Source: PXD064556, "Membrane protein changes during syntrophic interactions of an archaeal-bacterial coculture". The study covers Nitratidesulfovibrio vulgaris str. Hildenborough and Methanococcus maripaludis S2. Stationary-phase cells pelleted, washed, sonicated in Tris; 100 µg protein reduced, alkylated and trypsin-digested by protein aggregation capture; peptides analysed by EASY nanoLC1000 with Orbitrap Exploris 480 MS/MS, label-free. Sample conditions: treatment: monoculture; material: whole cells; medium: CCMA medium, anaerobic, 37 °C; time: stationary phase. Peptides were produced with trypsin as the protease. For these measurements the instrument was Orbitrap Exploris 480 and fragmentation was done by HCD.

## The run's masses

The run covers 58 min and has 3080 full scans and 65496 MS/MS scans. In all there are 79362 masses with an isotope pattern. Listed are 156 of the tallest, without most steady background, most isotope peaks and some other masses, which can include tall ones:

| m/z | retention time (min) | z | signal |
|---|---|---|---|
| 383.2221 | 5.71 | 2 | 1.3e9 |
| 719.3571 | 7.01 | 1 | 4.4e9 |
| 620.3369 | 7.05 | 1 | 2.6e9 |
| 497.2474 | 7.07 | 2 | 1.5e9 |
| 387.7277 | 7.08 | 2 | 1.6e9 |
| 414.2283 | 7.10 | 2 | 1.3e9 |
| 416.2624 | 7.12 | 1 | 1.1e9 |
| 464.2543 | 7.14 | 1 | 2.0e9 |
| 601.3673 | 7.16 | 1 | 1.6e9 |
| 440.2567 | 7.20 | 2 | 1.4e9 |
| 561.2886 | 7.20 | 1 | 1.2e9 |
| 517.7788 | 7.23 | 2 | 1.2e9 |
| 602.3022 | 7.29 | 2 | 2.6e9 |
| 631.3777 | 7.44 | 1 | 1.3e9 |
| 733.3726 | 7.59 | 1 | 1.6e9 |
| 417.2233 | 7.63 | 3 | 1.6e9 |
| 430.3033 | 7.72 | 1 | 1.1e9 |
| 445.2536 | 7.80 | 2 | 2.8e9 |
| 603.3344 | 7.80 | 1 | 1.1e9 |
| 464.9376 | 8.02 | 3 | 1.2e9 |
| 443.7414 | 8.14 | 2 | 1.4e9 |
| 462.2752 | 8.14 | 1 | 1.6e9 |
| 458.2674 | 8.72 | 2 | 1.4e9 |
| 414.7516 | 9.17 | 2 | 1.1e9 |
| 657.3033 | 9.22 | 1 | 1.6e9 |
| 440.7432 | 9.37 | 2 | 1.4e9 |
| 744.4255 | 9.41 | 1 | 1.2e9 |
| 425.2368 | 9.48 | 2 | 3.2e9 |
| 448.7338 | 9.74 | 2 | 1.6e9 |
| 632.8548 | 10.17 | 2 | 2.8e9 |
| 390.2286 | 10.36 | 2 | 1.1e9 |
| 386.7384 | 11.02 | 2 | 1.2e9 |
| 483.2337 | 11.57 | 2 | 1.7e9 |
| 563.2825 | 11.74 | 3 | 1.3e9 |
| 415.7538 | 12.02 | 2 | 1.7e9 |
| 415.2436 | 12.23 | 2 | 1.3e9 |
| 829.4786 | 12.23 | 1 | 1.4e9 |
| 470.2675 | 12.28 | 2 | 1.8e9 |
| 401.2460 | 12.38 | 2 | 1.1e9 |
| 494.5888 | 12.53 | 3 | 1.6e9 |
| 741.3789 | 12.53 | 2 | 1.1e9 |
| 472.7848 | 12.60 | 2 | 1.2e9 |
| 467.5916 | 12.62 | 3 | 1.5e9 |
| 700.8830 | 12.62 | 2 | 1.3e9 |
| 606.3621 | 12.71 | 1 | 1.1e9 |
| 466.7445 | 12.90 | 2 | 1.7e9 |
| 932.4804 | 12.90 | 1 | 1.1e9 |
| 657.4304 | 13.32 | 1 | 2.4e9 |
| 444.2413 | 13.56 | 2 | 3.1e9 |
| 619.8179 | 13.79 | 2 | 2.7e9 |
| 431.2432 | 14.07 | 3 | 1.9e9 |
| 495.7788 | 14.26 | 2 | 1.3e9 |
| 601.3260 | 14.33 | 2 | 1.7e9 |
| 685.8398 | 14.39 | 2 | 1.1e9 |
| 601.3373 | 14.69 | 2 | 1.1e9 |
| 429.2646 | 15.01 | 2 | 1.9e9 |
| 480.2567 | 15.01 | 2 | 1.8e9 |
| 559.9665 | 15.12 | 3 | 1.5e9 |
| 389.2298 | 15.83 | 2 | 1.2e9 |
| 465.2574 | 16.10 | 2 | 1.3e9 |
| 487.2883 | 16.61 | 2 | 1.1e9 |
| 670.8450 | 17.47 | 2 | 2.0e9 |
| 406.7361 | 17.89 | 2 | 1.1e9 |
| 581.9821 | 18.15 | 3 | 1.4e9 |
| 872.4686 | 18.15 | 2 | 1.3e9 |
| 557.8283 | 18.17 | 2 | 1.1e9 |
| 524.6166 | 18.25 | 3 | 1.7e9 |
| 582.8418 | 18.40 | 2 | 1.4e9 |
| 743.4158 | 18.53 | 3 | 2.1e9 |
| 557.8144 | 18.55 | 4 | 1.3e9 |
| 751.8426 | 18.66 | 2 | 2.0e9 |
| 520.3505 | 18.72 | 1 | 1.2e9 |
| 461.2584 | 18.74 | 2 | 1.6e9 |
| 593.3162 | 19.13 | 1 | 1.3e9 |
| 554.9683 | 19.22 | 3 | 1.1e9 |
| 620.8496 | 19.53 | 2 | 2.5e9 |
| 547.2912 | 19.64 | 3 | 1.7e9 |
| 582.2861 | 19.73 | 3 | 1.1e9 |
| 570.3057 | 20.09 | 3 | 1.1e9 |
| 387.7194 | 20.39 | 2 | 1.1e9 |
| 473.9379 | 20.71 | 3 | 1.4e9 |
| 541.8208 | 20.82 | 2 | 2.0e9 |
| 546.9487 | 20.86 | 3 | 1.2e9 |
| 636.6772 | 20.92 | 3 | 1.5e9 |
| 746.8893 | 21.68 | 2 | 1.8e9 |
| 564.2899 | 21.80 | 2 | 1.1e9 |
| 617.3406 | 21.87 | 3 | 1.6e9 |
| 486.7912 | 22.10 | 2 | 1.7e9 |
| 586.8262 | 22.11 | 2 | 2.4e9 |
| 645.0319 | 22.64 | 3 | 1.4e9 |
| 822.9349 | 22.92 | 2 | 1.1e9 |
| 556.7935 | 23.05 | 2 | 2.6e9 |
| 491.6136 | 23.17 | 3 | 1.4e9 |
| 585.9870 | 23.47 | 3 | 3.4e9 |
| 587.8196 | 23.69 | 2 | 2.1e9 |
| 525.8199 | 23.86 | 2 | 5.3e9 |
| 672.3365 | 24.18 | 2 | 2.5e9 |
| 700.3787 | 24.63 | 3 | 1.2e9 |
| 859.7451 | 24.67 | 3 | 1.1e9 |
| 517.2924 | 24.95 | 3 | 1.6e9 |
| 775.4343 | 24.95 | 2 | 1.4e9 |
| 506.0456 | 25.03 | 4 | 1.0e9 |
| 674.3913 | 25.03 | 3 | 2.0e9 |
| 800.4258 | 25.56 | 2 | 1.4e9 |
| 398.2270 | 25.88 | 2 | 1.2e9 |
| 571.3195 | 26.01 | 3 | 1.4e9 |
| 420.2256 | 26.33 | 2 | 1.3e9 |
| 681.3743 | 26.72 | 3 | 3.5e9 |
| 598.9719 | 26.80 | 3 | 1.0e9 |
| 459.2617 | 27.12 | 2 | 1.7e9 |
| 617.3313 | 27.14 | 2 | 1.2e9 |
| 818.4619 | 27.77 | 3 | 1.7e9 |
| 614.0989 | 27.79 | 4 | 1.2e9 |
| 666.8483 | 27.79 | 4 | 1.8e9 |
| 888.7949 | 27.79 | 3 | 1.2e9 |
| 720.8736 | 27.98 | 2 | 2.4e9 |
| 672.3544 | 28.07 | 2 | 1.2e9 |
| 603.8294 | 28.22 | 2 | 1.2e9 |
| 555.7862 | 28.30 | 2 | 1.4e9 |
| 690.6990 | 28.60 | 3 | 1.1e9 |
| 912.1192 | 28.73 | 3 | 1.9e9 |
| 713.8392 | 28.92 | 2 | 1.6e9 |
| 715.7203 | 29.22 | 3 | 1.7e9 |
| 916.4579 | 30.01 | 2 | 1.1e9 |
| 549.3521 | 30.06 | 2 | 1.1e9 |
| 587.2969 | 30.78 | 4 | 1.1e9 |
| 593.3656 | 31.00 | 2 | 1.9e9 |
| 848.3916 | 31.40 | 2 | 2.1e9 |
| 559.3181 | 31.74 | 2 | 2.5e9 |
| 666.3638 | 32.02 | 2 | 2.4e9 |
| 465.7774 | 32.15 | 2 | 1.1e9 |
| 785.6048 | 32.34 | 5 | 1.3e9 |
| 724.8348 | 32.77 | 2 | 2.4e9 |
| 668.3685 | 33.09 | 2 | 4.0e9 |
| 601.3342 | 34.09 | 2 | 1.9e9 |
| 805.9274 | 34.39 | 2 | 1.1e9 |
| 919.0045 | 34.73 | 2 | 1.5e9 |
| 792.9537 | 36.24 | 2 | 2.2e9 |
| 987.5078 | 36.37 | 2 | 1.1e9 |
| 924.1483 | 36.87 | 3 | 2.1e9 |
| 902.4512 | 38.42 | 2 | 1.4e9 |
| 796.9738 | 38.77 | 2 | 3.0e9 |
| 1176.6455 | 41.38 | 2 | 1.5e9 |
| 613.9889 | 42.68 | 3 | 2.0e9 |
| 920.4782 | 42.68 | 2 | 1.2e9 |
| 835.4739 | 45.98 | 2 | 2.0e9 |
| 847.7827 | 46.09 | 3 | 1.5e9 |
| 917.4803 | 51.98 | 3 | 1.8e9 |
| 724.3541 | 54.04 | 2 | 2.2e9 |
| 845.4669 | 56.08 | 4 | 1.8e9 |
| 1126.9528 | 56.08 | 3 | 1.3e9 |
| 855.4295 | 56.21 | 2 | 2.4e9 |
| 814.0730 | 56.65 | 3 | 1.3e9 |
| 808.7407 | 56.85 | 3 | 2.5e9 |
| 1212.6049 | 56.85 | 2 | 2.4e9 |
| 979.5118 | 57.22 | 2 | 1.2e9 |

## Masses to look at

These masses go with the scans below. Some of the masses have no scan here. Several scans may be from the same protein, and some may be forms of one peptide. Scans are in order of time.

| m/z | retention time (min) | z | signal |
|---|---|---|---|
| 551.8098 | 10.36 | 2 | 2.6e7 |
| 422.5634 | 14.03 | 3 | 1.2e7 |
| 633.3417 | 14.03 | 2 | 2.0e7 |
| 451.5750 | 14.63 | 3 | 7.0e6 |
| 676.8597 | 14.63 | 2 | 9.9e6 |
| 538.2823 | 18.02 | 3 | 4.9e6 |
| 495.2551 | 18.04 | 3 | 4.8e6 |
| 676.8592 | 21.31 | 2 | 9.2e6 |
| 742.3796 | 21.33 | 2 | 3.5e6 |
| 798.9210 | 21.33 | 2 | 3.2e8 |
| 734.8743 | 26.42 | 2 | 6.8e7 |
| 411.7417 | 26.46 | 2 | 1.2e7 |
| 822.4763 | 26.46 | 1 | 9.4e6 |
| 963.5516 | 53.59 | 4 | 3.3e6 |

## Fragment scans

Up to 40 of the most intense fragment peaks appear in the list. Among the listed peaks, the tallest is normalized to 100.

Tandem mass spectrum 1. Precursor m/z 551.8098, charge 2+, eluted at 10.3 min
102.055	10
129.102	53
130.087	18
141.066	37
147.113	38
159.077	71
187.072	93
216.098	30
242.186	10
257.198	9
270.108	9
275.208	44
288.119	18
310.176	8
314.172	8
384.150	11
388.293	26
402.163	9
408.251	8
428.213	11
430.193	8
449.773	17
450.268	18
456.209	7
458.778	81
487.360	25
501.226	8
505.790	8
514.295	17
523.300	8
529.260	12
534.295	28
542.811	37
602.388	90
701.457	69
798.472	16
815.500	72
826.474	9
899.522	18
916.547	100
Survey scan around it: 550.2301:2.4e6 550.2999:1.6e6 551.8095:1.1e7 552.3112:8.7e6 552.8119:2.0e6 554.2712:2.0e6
Labelled peaks: y(1) +K at 147.113, y(2) +K at 275.208, y(3) +I at 388.293, y(4) +V at 487.360, y(5) +D at 602.388, y(6) +V at 701.457, y(7) +N at 815.500, y(7)^2 at 408.251, y(8) +T at 916.547, y(8)^2 at 458.778, y(9)^2 +E at 523.300, b(2) +GE at 187.072, b(3) +T at 288.119, b(4) +N at 402.163, b(5) +V at 501.226, y(1)-H2O at 129.102, y(1)-NH3 at 130.087, y(2)-H2O at 257.198, y(7)-NH3 at 798.472, y(8)-NH3 at 899.522, y(8)-H2O^2 at 449.773, y(8)-NH3^2 at 450.268, y(9)-H2O^2 at 514.295, b(3)-H2O at 270.108, b(4)-H2O at 384.150, a(2) at 159.077, int(TN) at 216.098, int(IK) at 242.186, int(VDV) at 314.172, int(NVDV) at 428.213, int(TNVD) at 430.193, E immonium at 102.055
Proposed sequence: GETNVDVIKK - possible / GETNVDVLKK - possible
The sequence fits with Ile and with Leu.

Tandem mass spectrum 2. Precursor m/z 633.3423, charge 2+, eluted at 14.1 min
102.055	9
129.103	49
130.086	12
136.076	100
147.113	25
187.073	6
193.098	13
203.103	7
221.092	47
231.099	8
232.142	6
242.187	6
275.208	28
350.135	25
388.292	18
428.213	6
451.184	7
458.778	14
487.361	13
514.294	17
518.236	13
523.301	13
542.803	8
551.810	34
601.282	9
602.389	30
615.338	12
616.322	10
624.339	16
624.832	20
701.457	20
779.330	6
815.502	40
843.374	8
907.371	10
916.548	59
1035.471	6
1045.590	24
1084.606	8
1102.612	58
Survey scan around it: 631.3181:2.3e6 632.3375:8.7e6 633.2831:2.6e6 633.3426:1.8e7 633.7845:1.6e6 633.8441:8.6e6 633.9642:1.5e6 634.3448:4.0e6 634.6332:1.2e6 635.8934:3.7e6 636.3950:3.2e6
Labelled peaks: y(1) +K at 147.113, y(2) +K at 275.208, y(3) +I at 388.292, y(4) +V at 487.361, y(5) +D at 602.389, y(6) +V at 701.457, y(7) +N at 815.502, y(8) +T at 916.548, y(8)^2 at 458.778, y(9) +E at 1045.590, y(9)^2 at 523.301, y(10) +G at 1102.612, y(10)^2 at 551.810, b(2) +YG at 221.092, b(3) +E at 350.135, b(4) +T at 451.184, y(1)-H2O at 129.103, y(1)-NH3 at 130.086, y(9)-H2O^2 at 514.294, y(10)-H2O at 1084.606, y(10)-H2O^2 at 542.803, a(2) at 193.098, prec-H2O^2 at 624.339, prec-NH3^2 at 624.832, int(GE) at 187.073, int(ET-CO) at 203.103, int(ET) at 231.099, int(IK) at 242.187, int(NVDV) at 428.213, E immonium at 102.055, Y immonium at 136.076
Proposed sequence: YGETNVDVIKK - possible / YGETNVDVLKK - possible
The sequence fits with Ile and with Leu.

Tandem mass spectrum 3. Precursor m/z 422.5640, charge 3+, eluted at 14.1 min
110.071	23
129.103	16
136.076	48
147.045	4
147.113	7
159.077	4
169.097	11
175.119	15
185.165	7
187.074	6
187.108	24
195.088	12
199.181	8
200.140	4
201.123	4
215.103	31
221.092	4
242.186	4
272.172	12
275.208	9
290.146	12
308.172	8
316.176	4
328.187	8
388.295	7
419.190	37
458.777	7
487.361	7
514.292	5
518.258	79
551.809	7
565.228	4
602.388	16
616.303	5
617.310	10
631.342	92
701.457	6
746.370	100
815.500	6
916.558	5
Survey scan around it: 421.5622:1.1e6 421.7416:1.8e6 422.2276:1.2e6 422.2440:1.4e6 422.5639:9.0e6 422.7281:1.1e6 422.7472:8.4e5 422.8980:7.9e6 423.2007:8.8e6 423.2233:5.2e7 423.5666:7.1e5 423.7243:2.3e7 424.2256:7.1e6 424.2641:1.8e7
Labelled peaks: y(1) +K at 147.113, y(2) +K at 275.208, y(3) +I at 388.295, y(4) +V at 487.361, y(5) +D at 602.388, y(6) +V at 701.457, y(7) +N at 815.500, y(8)^2 +T at 458.777, y(10)^2 +GE at 551.809, b(2) +YG at 221.092, b(5) +ETN at 565.228, y(1)-H2O at 129.103, y(9)-H2O^2 at 514.292, int(DVI) at 328.187, Y immonium at 136.076
Proposed sequence: YGETNVDVIKK - possible / YGETNVDVLKK - possible
The sequence fits with Ile and with Leu.

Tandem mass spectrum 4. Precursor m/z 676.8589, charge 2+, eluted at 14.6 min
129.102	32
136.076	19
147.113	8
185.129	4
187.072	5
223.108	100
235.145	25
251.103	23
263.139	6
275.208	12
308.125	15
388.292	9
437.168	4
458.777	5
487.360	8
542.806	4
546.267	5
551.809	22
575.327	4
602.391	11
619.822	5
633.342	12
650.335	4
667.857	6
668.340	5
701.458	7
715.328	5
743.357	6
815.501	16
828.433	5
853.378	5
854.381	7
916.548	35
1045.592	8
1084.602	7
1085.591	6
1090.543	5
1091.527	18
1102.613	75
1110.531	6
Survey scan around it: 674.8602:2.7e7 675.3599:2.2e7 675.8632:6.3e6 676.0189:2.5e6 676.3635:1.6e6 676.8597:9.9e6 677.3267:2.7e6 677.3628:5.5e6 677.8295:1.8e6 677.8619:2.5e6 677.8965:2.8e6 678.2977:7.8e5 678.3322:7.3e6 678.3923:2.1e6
Labelled peaks: y(1) +K at 147.113, y(2) +K at 275.208, y(3) +I at 388.292, y(4) +V at 487.360, y(5) +D at 602.391, y(6) +V at 701.458, y(7) +N at 815.501, y(8) +T at 916.548, y(8)^2 at 458.777, y(9) +E at 1045.592, y(10) +G at 1102.613, y(10)^2 at 551.809, y(11)^2 +Y at 633.342, b(2) +SY at 251.103, b(3) +G at 308.125, b(4) +E at 437.168, y(1)-H2O at 129.102, y(10)-H2O at 1084.602, y(10)-NH3 at 1085.591, y(10)-H2O^2 at 542.806, a(2) at 223.108, prec-H2O^2 at 667.857, prec-NH3^2 at 668.340, int(GE) at 187.072, Y immonium at 136.076
Proposed sequence: SYGETNVDVIKK - possible / SYGETNVDVLKK - possible
The sequence fits with Ile and with Leu.

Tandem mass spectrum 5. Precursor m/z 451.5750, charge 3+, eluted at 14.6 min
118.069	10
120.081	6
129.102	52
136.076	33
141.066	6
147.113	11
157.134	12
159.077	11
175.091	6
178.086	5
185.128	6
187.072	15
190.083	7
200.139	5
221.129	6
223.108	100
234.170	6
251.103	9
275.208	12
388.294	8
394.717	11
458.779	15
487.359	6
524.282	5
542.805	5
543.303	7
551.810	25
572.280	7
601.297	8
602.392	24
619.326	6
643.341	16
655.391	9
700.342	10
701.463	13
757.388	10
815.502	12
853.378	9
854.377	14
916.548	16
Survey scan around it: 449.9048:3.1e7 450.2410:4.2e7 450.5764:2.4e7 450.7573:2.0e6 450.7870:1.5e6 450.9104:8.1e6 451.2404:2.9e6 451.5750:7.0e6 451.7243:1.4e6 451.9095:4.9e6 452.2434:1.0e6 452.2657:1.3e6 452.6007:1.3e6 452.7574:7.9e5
Labelled peaks: y(1) +K at 147.113, y(2) +K at 275.208, y(3) +I at 388.294, y(4) +V at 487.359, y(5) +D at 602.392, y(6) +V at 701.463, y(7) +N at 815.502, y(8) +T at 916.548, y(8)^2 at 458.779, y(10)^2 +GE at 551.810, b(2) +SY at 251.103, y(1)-H2O at 129.102, y(10)-H2O^2 at 542.805, y(10)-NH3^2 at 543.303, a(2) at 223.108, int(GE-CO) at 159.077, int(GE) at 187.072, Y immonium at 136.076
Proposed sequence: SYGETNVDVIKK - possible / SYGETNVDVLKK - possible
The sequence fits with Ile and with Leu.

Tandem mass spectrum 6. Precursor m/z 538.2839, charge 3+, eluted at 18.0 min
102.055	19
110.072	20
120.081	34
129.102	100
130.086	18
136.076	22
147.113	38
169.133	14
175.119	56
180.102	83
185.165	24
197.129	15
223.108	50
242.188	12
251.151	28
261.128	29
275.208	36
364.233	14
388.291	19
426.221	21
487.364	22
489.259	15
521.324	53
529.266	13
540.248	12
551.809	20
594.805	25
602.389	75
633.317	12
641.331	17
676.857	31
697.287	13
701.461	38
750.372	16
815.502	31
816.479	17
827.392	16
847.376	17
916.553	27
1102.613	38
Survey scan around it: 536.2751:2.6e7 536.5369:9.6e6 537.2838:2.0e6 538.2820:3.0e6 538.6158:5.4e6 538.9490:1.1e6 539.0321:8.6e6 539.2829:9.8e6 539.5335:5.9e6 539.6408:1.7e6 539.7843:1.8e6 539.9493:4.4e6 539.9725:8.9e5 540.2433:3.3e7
Labelled peaks: y(1) +K at 147.113, y(2) +K at 275.208, y(3) +I at 388.291, y(4) +V at 487.364, y(5) +D at 602.389, y(6) +V at 701.461, y(7) +N at 815.502, y(8) +T at 916.553, y(10) +GE at 1102.613, y(10)^2 at 551.809, y(12)^2 +SY at 676.857, y(13)^2 +M[Oxidation] at 750.372, b(2) +LM[Oxidation] at 261.128, b(6) at 697.287, y(1)-H2O at 129.102, y(1)-NH3 at 130.086, b(2)-CH4SO at 197.129, int(IK) at 242.188, E immonium at 102.055, Y immonium at 136.076
Proposed sequence: LM[Oxidation]SYGETNVDVIKK - possible / LM[Oxidation]SYGETNVDVLKK - possible
The sequence fits with Ile and with Leu.

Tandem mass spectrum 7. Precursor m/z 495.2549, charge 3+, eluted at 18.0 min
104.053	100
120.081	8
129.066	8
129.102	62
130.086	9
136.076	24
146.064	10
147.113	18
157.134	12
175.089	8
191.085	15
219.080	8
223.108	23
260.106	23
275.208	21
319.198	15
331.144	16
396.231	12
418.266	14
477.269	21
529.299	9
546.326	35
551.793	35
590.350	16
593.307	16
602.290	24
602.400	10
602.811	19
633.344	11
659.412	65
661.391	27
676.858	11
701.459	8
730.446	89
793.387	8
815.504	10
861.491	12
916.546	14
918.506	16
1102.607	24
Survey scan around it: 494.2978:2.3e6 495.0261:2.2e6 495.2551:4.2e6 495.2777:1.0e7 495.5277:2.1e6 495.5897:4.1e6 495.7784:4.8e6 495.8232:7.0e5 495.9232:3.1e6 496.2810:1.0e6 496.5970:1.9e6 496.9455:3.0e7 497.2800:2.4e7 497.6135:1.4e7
Labelled peaks: y(1) +K at 147.113, y(2) +K at 275.208, y(6) at 701.459, y(7) +N at 815.504, y(8) +T at 916.546, y(10) +GE at 1102.607, y(11)^2 +Y at 633.344, y(12)^2 +S at 676.858, b(2) +MS at 219.080, y(1)-H2O at 129.102, y(1)-NH3 at 130.086, a(2) at 191.085, M immonium at 104.053, Y immonium at 136.076
Proposed sequence: MSYGETNVDVIKK - possible / MSYGETNVDVLKK - possible
The sequence fits with Ile and with Leu.

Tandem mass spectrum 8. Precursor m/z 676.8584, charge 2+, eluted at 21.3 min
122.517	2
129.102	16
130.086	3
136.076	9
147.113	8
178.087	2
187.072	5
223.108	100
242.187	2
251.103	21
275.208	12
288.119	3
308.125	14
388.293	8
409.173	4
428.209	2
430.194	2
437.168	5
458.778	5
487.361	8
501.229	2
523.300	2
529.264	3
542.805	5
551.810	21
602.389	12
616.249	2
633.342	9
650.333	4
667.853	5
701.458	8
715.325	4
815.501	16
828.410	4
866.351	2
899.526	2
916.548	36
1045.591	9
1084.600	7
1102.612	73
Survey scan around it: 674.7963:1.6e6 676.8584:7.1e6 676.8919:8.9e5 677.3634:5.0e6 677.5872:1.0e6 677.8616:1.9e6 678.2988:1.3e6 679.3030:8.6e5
Labelled peaks: y(1) +K at 147.113, y(2) +K at 275.208, y(3) +I at 388.293, y(4) +V at 487.361, y(5) +D at 602.389, y(6) +V at 701.458, y(7) +N at 815.501, y(8) +T at 916.548, y(8)^2 at 458.778, y(9) +E at 1045.591, y(9)^2 at 523.300, y(10) +G at 1102.612, y(10)^2 at 551.810, y(11)^2 +Y at 633.342, b(2) +SY at 251.103, b(3) +G at 308.125, b(4) +E at 437.168, b(8) at 866.351, y(1)-H2O at 129.102, y(1)-NH3 at 130.086, y(8)-NH3 at 899.526, y(10)-H2O at 1084.600, y(10)-H2O^2 at 542.805, a(2) at 223.108, a(4) at 409.173, prec-H2O^2 at 667.853, int(GE) at 187.072, int(IK) at 242.187, int(GET) at 288.119, int(TNVD) at 430.194, Y immonium at 136.076
Proposed sequence: SYGETNVDVIKK - possible / SYGETNVDVLKK - possible
The sequence fits with Ile and with Leu.

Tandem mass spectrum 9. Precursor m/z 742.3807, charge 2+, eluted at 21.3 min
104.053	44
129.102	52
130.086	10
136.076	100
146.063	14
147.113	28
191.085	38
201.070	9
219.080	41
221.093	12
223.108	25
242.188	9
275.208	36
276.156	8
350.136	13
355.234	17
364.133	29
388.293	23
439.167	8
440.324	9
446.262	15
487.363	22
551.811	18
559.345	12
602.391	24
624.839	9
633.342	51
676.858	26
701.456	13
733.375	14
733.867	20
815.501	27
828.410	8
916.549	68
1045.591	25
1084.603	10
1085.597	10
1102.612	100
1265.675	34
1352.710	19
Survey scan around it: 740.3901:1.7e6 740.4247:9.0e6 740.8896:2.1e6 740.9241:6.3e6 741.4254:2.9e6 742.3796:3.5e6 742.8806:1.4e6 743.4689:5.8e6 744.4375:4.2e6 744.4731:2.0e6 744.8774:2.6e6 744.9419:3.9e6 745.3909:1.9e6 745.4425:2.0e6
Labelled peaks: y(1) +K at 147.113, y(2) +K at 275.208, y(3) +I at 388.293, y(4) +V at 487.363, y(5) +D at 602.391, y(6) +V at 701.456, y(7) +N at 815.501, y(8) +T at 916.549, y(9) +E at 1045.591, y(10) +G at 1102.612, y(10)^2 at 551.811, y(11) +Y at 1265.675, y(11)^2 at 633.342, y(12) +S at 1352.710, y(12)^2 at 676.858, b(2) +MS at 219.080, b(4) +YG at 439.167, y(1)-H2O at 129.102, y(1)-NH3 at 130.086, y(10)-H2O at 1084.603, y(10)-NH3 at 1085.597, b(2)-H2O at 201.070, b(3)-H2O at 364.133, a(2) at 191.085, prec-H2O^2 at 733.375, prec-NH3^2 at 733.867, int(YG) at 221.093, int(IK) at 242.188, int(YGE) at 350.136, M immonium at 104.053, Y immonium at 136.076
Proposed sequence: MSYGETNVDVIKK - possible / MSYGETNVDVLKK - possible
The sequence fits with Ile and with Leu.

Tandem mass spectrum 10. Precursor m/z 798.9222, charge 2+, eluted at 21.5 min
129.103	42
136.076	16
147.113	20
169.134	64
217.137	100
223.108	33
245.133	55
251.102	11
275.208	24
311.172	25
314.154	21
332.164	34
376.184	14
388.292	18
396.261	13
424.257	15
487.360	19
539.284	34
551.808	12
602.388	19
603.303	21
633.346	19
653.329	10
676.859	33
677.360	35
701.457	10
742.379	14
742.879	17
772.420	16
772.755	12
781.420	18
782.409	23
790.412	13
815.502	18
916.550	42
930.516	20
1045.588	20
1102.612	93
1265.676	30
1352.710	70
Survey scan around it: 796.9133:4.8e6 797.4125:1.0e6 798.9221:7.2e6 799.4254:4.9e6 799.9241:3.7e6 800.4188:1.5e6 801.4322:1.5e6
Labelled peaks: y(1) +K at 147.113, y(2) +K at 275.208, y(3) +I at 388.292, y(4) +V at 487.360, y(5) +D at 602.388, y(6) +V at 701.457, y(7) +N at 815.502, y(8) +T at 916.550, y(9) +E at 1045.588, y(10) +G at 1102.612, y(10)^2 at 551.808, y(11) +Y at 1265.676, y(11)^2 at 633.346, y(12) +S at 1352.710, y(12)^2 at 676.859, y(13)^2 +M at 742.379, b(2) +LM at 245.133, b(3) +S at 332.164, y(1)-H2O at 129.103, b(3)-H2O at 314.154, a(2) at 217.137, prec-NH3^2 at 790.412, int(SY-CO) at 223.108, int(SY) at 251.102, Y immonium at 136.076, y(12)^2 iso1 at 677.360, y(13)^2 iso1 at 742.879
Proposed sequence: LMSYGETNVDVIKK - possible / LMSYGETNVDVLKK - possible
The sequence fits with Ile and with Leu.

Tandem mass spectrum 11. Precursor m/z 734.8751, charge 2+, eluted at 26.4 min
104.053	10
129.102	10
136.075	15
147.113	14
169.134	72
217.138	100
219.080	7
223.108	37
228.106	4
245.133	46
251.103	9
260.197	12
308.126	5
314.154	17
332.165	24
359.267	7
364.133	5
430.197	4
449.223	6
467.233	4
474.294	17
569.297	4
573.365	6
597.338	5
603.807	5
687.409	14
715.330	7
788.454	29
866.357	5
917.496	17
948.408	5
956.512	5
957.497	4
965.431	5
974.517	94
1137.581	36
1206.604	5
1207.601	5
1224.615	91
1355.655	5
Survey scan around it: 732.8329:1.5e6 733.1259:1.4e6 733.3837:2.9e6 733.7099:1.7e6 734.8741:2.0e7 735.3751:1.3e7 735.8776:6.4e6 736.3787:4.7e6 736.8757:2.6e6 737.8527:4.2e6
Labelled peaks: y(1) +K at 147.113, y(2) +I at 260.197, y(3) +V at 359.267, y(4) +D at 474.294, y(5) +V at 573.365, y(6) +N at 687.409, y(7) +T at 788.454, y(8) +E at 917.496, y(9) +G at 974.517, y(10) +Y at 1137.581, y(10)^2 at 569.297, y(11) +S at 1224.615, y(12) +M at 1355.655, b(2) +LM at 245.133, b(3) +S at 332.165, y(1)-H2O at 129.102, y(9)-H2O at 956.512, y(9)-NH3 at 957.497, y(11)-H2O at 1206.604, y(11)-H2O^2 at 603.807, b(3)-H2O at 314.154, a(2) at 217.138, int(MS) at 219.080, int(SY-CO) at 223.108, int(SY) at 251.103, int(SYG) at 308.126, int(TNVD) at 430.197, M immonium at 104.053, Y immonium at 136.075, y(11)-H2O iso1 at 1207.601
Proposed sequence: LMSYGETNVDVIK - possible / LMSYGETNVDVLK - possible
The sequence fits with Ile and with Leu.

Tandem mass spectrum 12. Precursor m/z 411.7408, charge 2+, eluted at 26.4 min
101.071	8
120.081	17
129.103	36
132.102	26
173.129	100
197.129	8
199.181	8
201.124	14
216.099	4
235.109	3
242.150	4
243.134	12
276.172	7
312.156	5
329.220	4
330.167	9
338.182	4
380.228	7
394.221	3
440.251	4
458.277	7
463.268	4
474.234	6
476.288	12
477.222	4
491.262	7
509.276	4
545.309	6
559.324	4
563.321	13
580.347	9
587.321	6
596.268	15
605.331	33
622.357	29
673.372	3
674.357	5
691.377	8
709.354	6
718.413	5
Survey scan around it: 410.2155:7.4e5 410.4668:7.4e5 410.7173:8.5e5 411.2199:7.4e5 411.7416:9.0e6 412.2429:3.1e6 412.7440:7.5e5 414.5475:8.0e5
Labelled peaks: y(1) +L at 132.102, y(5) at 622.357, b(2) +SL at 201.124, b(3) +K at 329.220, b(4) +F at 476.288, b(5) +S at 563.321, b(6) +Q at 691.377, y(2)-H2O at 242.150, y(2)-NH3 at 243.134, y(3)-NH3 at 330.167, y(5)-NH3 at 605.331, y(6)-NH3 at 718.413, b(4)-H2O at 458.277, b(5)-H2O at 545.309, b(6)-H2O at 673.372, b(6)-NH3 at 674.357, a(2) at 173.129, int(SQ) at 216.099, int(FS) at 235.109, int(KF) at 276.172, int(KFSQ) at 491.262, Q immonium at 101.071, F immonium at 120.081
Proposed sequence: SLKFSQL - confident

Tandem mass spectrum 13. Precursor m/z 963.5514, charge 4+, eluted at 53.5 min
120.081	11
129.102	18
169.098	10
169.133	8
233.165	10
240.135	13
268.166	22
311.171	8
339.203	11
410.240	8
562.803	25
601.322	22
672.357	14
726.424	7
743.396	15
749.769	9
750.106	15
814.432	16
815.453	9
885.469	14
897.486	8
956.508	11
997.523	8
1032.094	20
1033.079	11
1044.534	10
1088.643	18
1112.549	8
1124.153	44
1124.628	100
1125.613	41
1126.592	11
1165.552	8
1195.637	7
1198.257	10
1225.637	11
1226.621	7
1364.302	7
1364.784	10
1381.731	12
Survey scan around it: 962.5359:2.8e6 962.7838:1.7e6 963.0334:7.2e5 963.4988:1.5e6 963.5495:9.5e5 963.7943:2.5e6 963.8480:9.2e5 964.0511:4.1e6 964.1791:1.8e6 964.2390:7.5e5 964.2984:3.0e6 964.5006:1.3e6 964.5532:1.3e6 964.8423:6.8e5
Labelled peaks: no assignments
Proposed sequence: no reliable match

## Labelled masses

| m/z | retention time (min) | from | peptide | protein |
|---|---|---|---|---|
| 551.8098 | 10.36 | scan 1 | GETNVDVIKK (I or L uncertain) | mch |
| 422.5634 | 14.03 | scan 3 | YGETNVDVIKK (I or L uncertain) | mch |
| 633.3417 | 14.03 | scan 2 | YGETNVDVIKK (I or L uncertain) | mch |
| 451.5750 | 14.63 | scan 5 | SYGETNVDVIKK (I or L uncertain) | mch |
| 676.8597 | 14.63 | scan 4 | SYGETNVDVIKK (I or L uncertain) | mch |
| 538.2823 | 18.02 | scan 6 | LM[Oxidation]SYGETNVDVIKK (I or L uncertain) | mch |
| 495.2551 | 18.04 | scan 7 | MSYGETNVDVIKK (I or L uncertain) | mch |
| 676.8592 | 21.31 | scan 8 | SYGETNVDVIKK (I or L uncertain) | mch |
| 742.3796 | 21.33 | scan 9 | MSYGETNVDVIKK (I or L uncertain) | mch |
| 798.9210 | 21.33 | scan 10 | LMSYGETNVDVIKK (I or L uncertain) | mch |
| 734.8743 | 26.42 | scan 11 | LMSYGETNVDVIK (I or L uncertain) | mch |
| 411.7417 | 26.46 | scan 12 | SLKFSQL | mch |
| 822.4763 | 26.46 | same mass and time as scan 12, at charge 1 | SLKFSQL | mch |
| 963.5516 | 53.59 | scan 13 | unlabelled | - |

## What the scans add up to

- Scans 1, 2, 3, 4, 5, 6, 7, 8, 9, 10, 11 and 12: 7 peptides of Methenyltetrahydromethanopterin cyclohydrolase (mch, Q6LY02). These scans cover residues 303-323 of its 323 residues.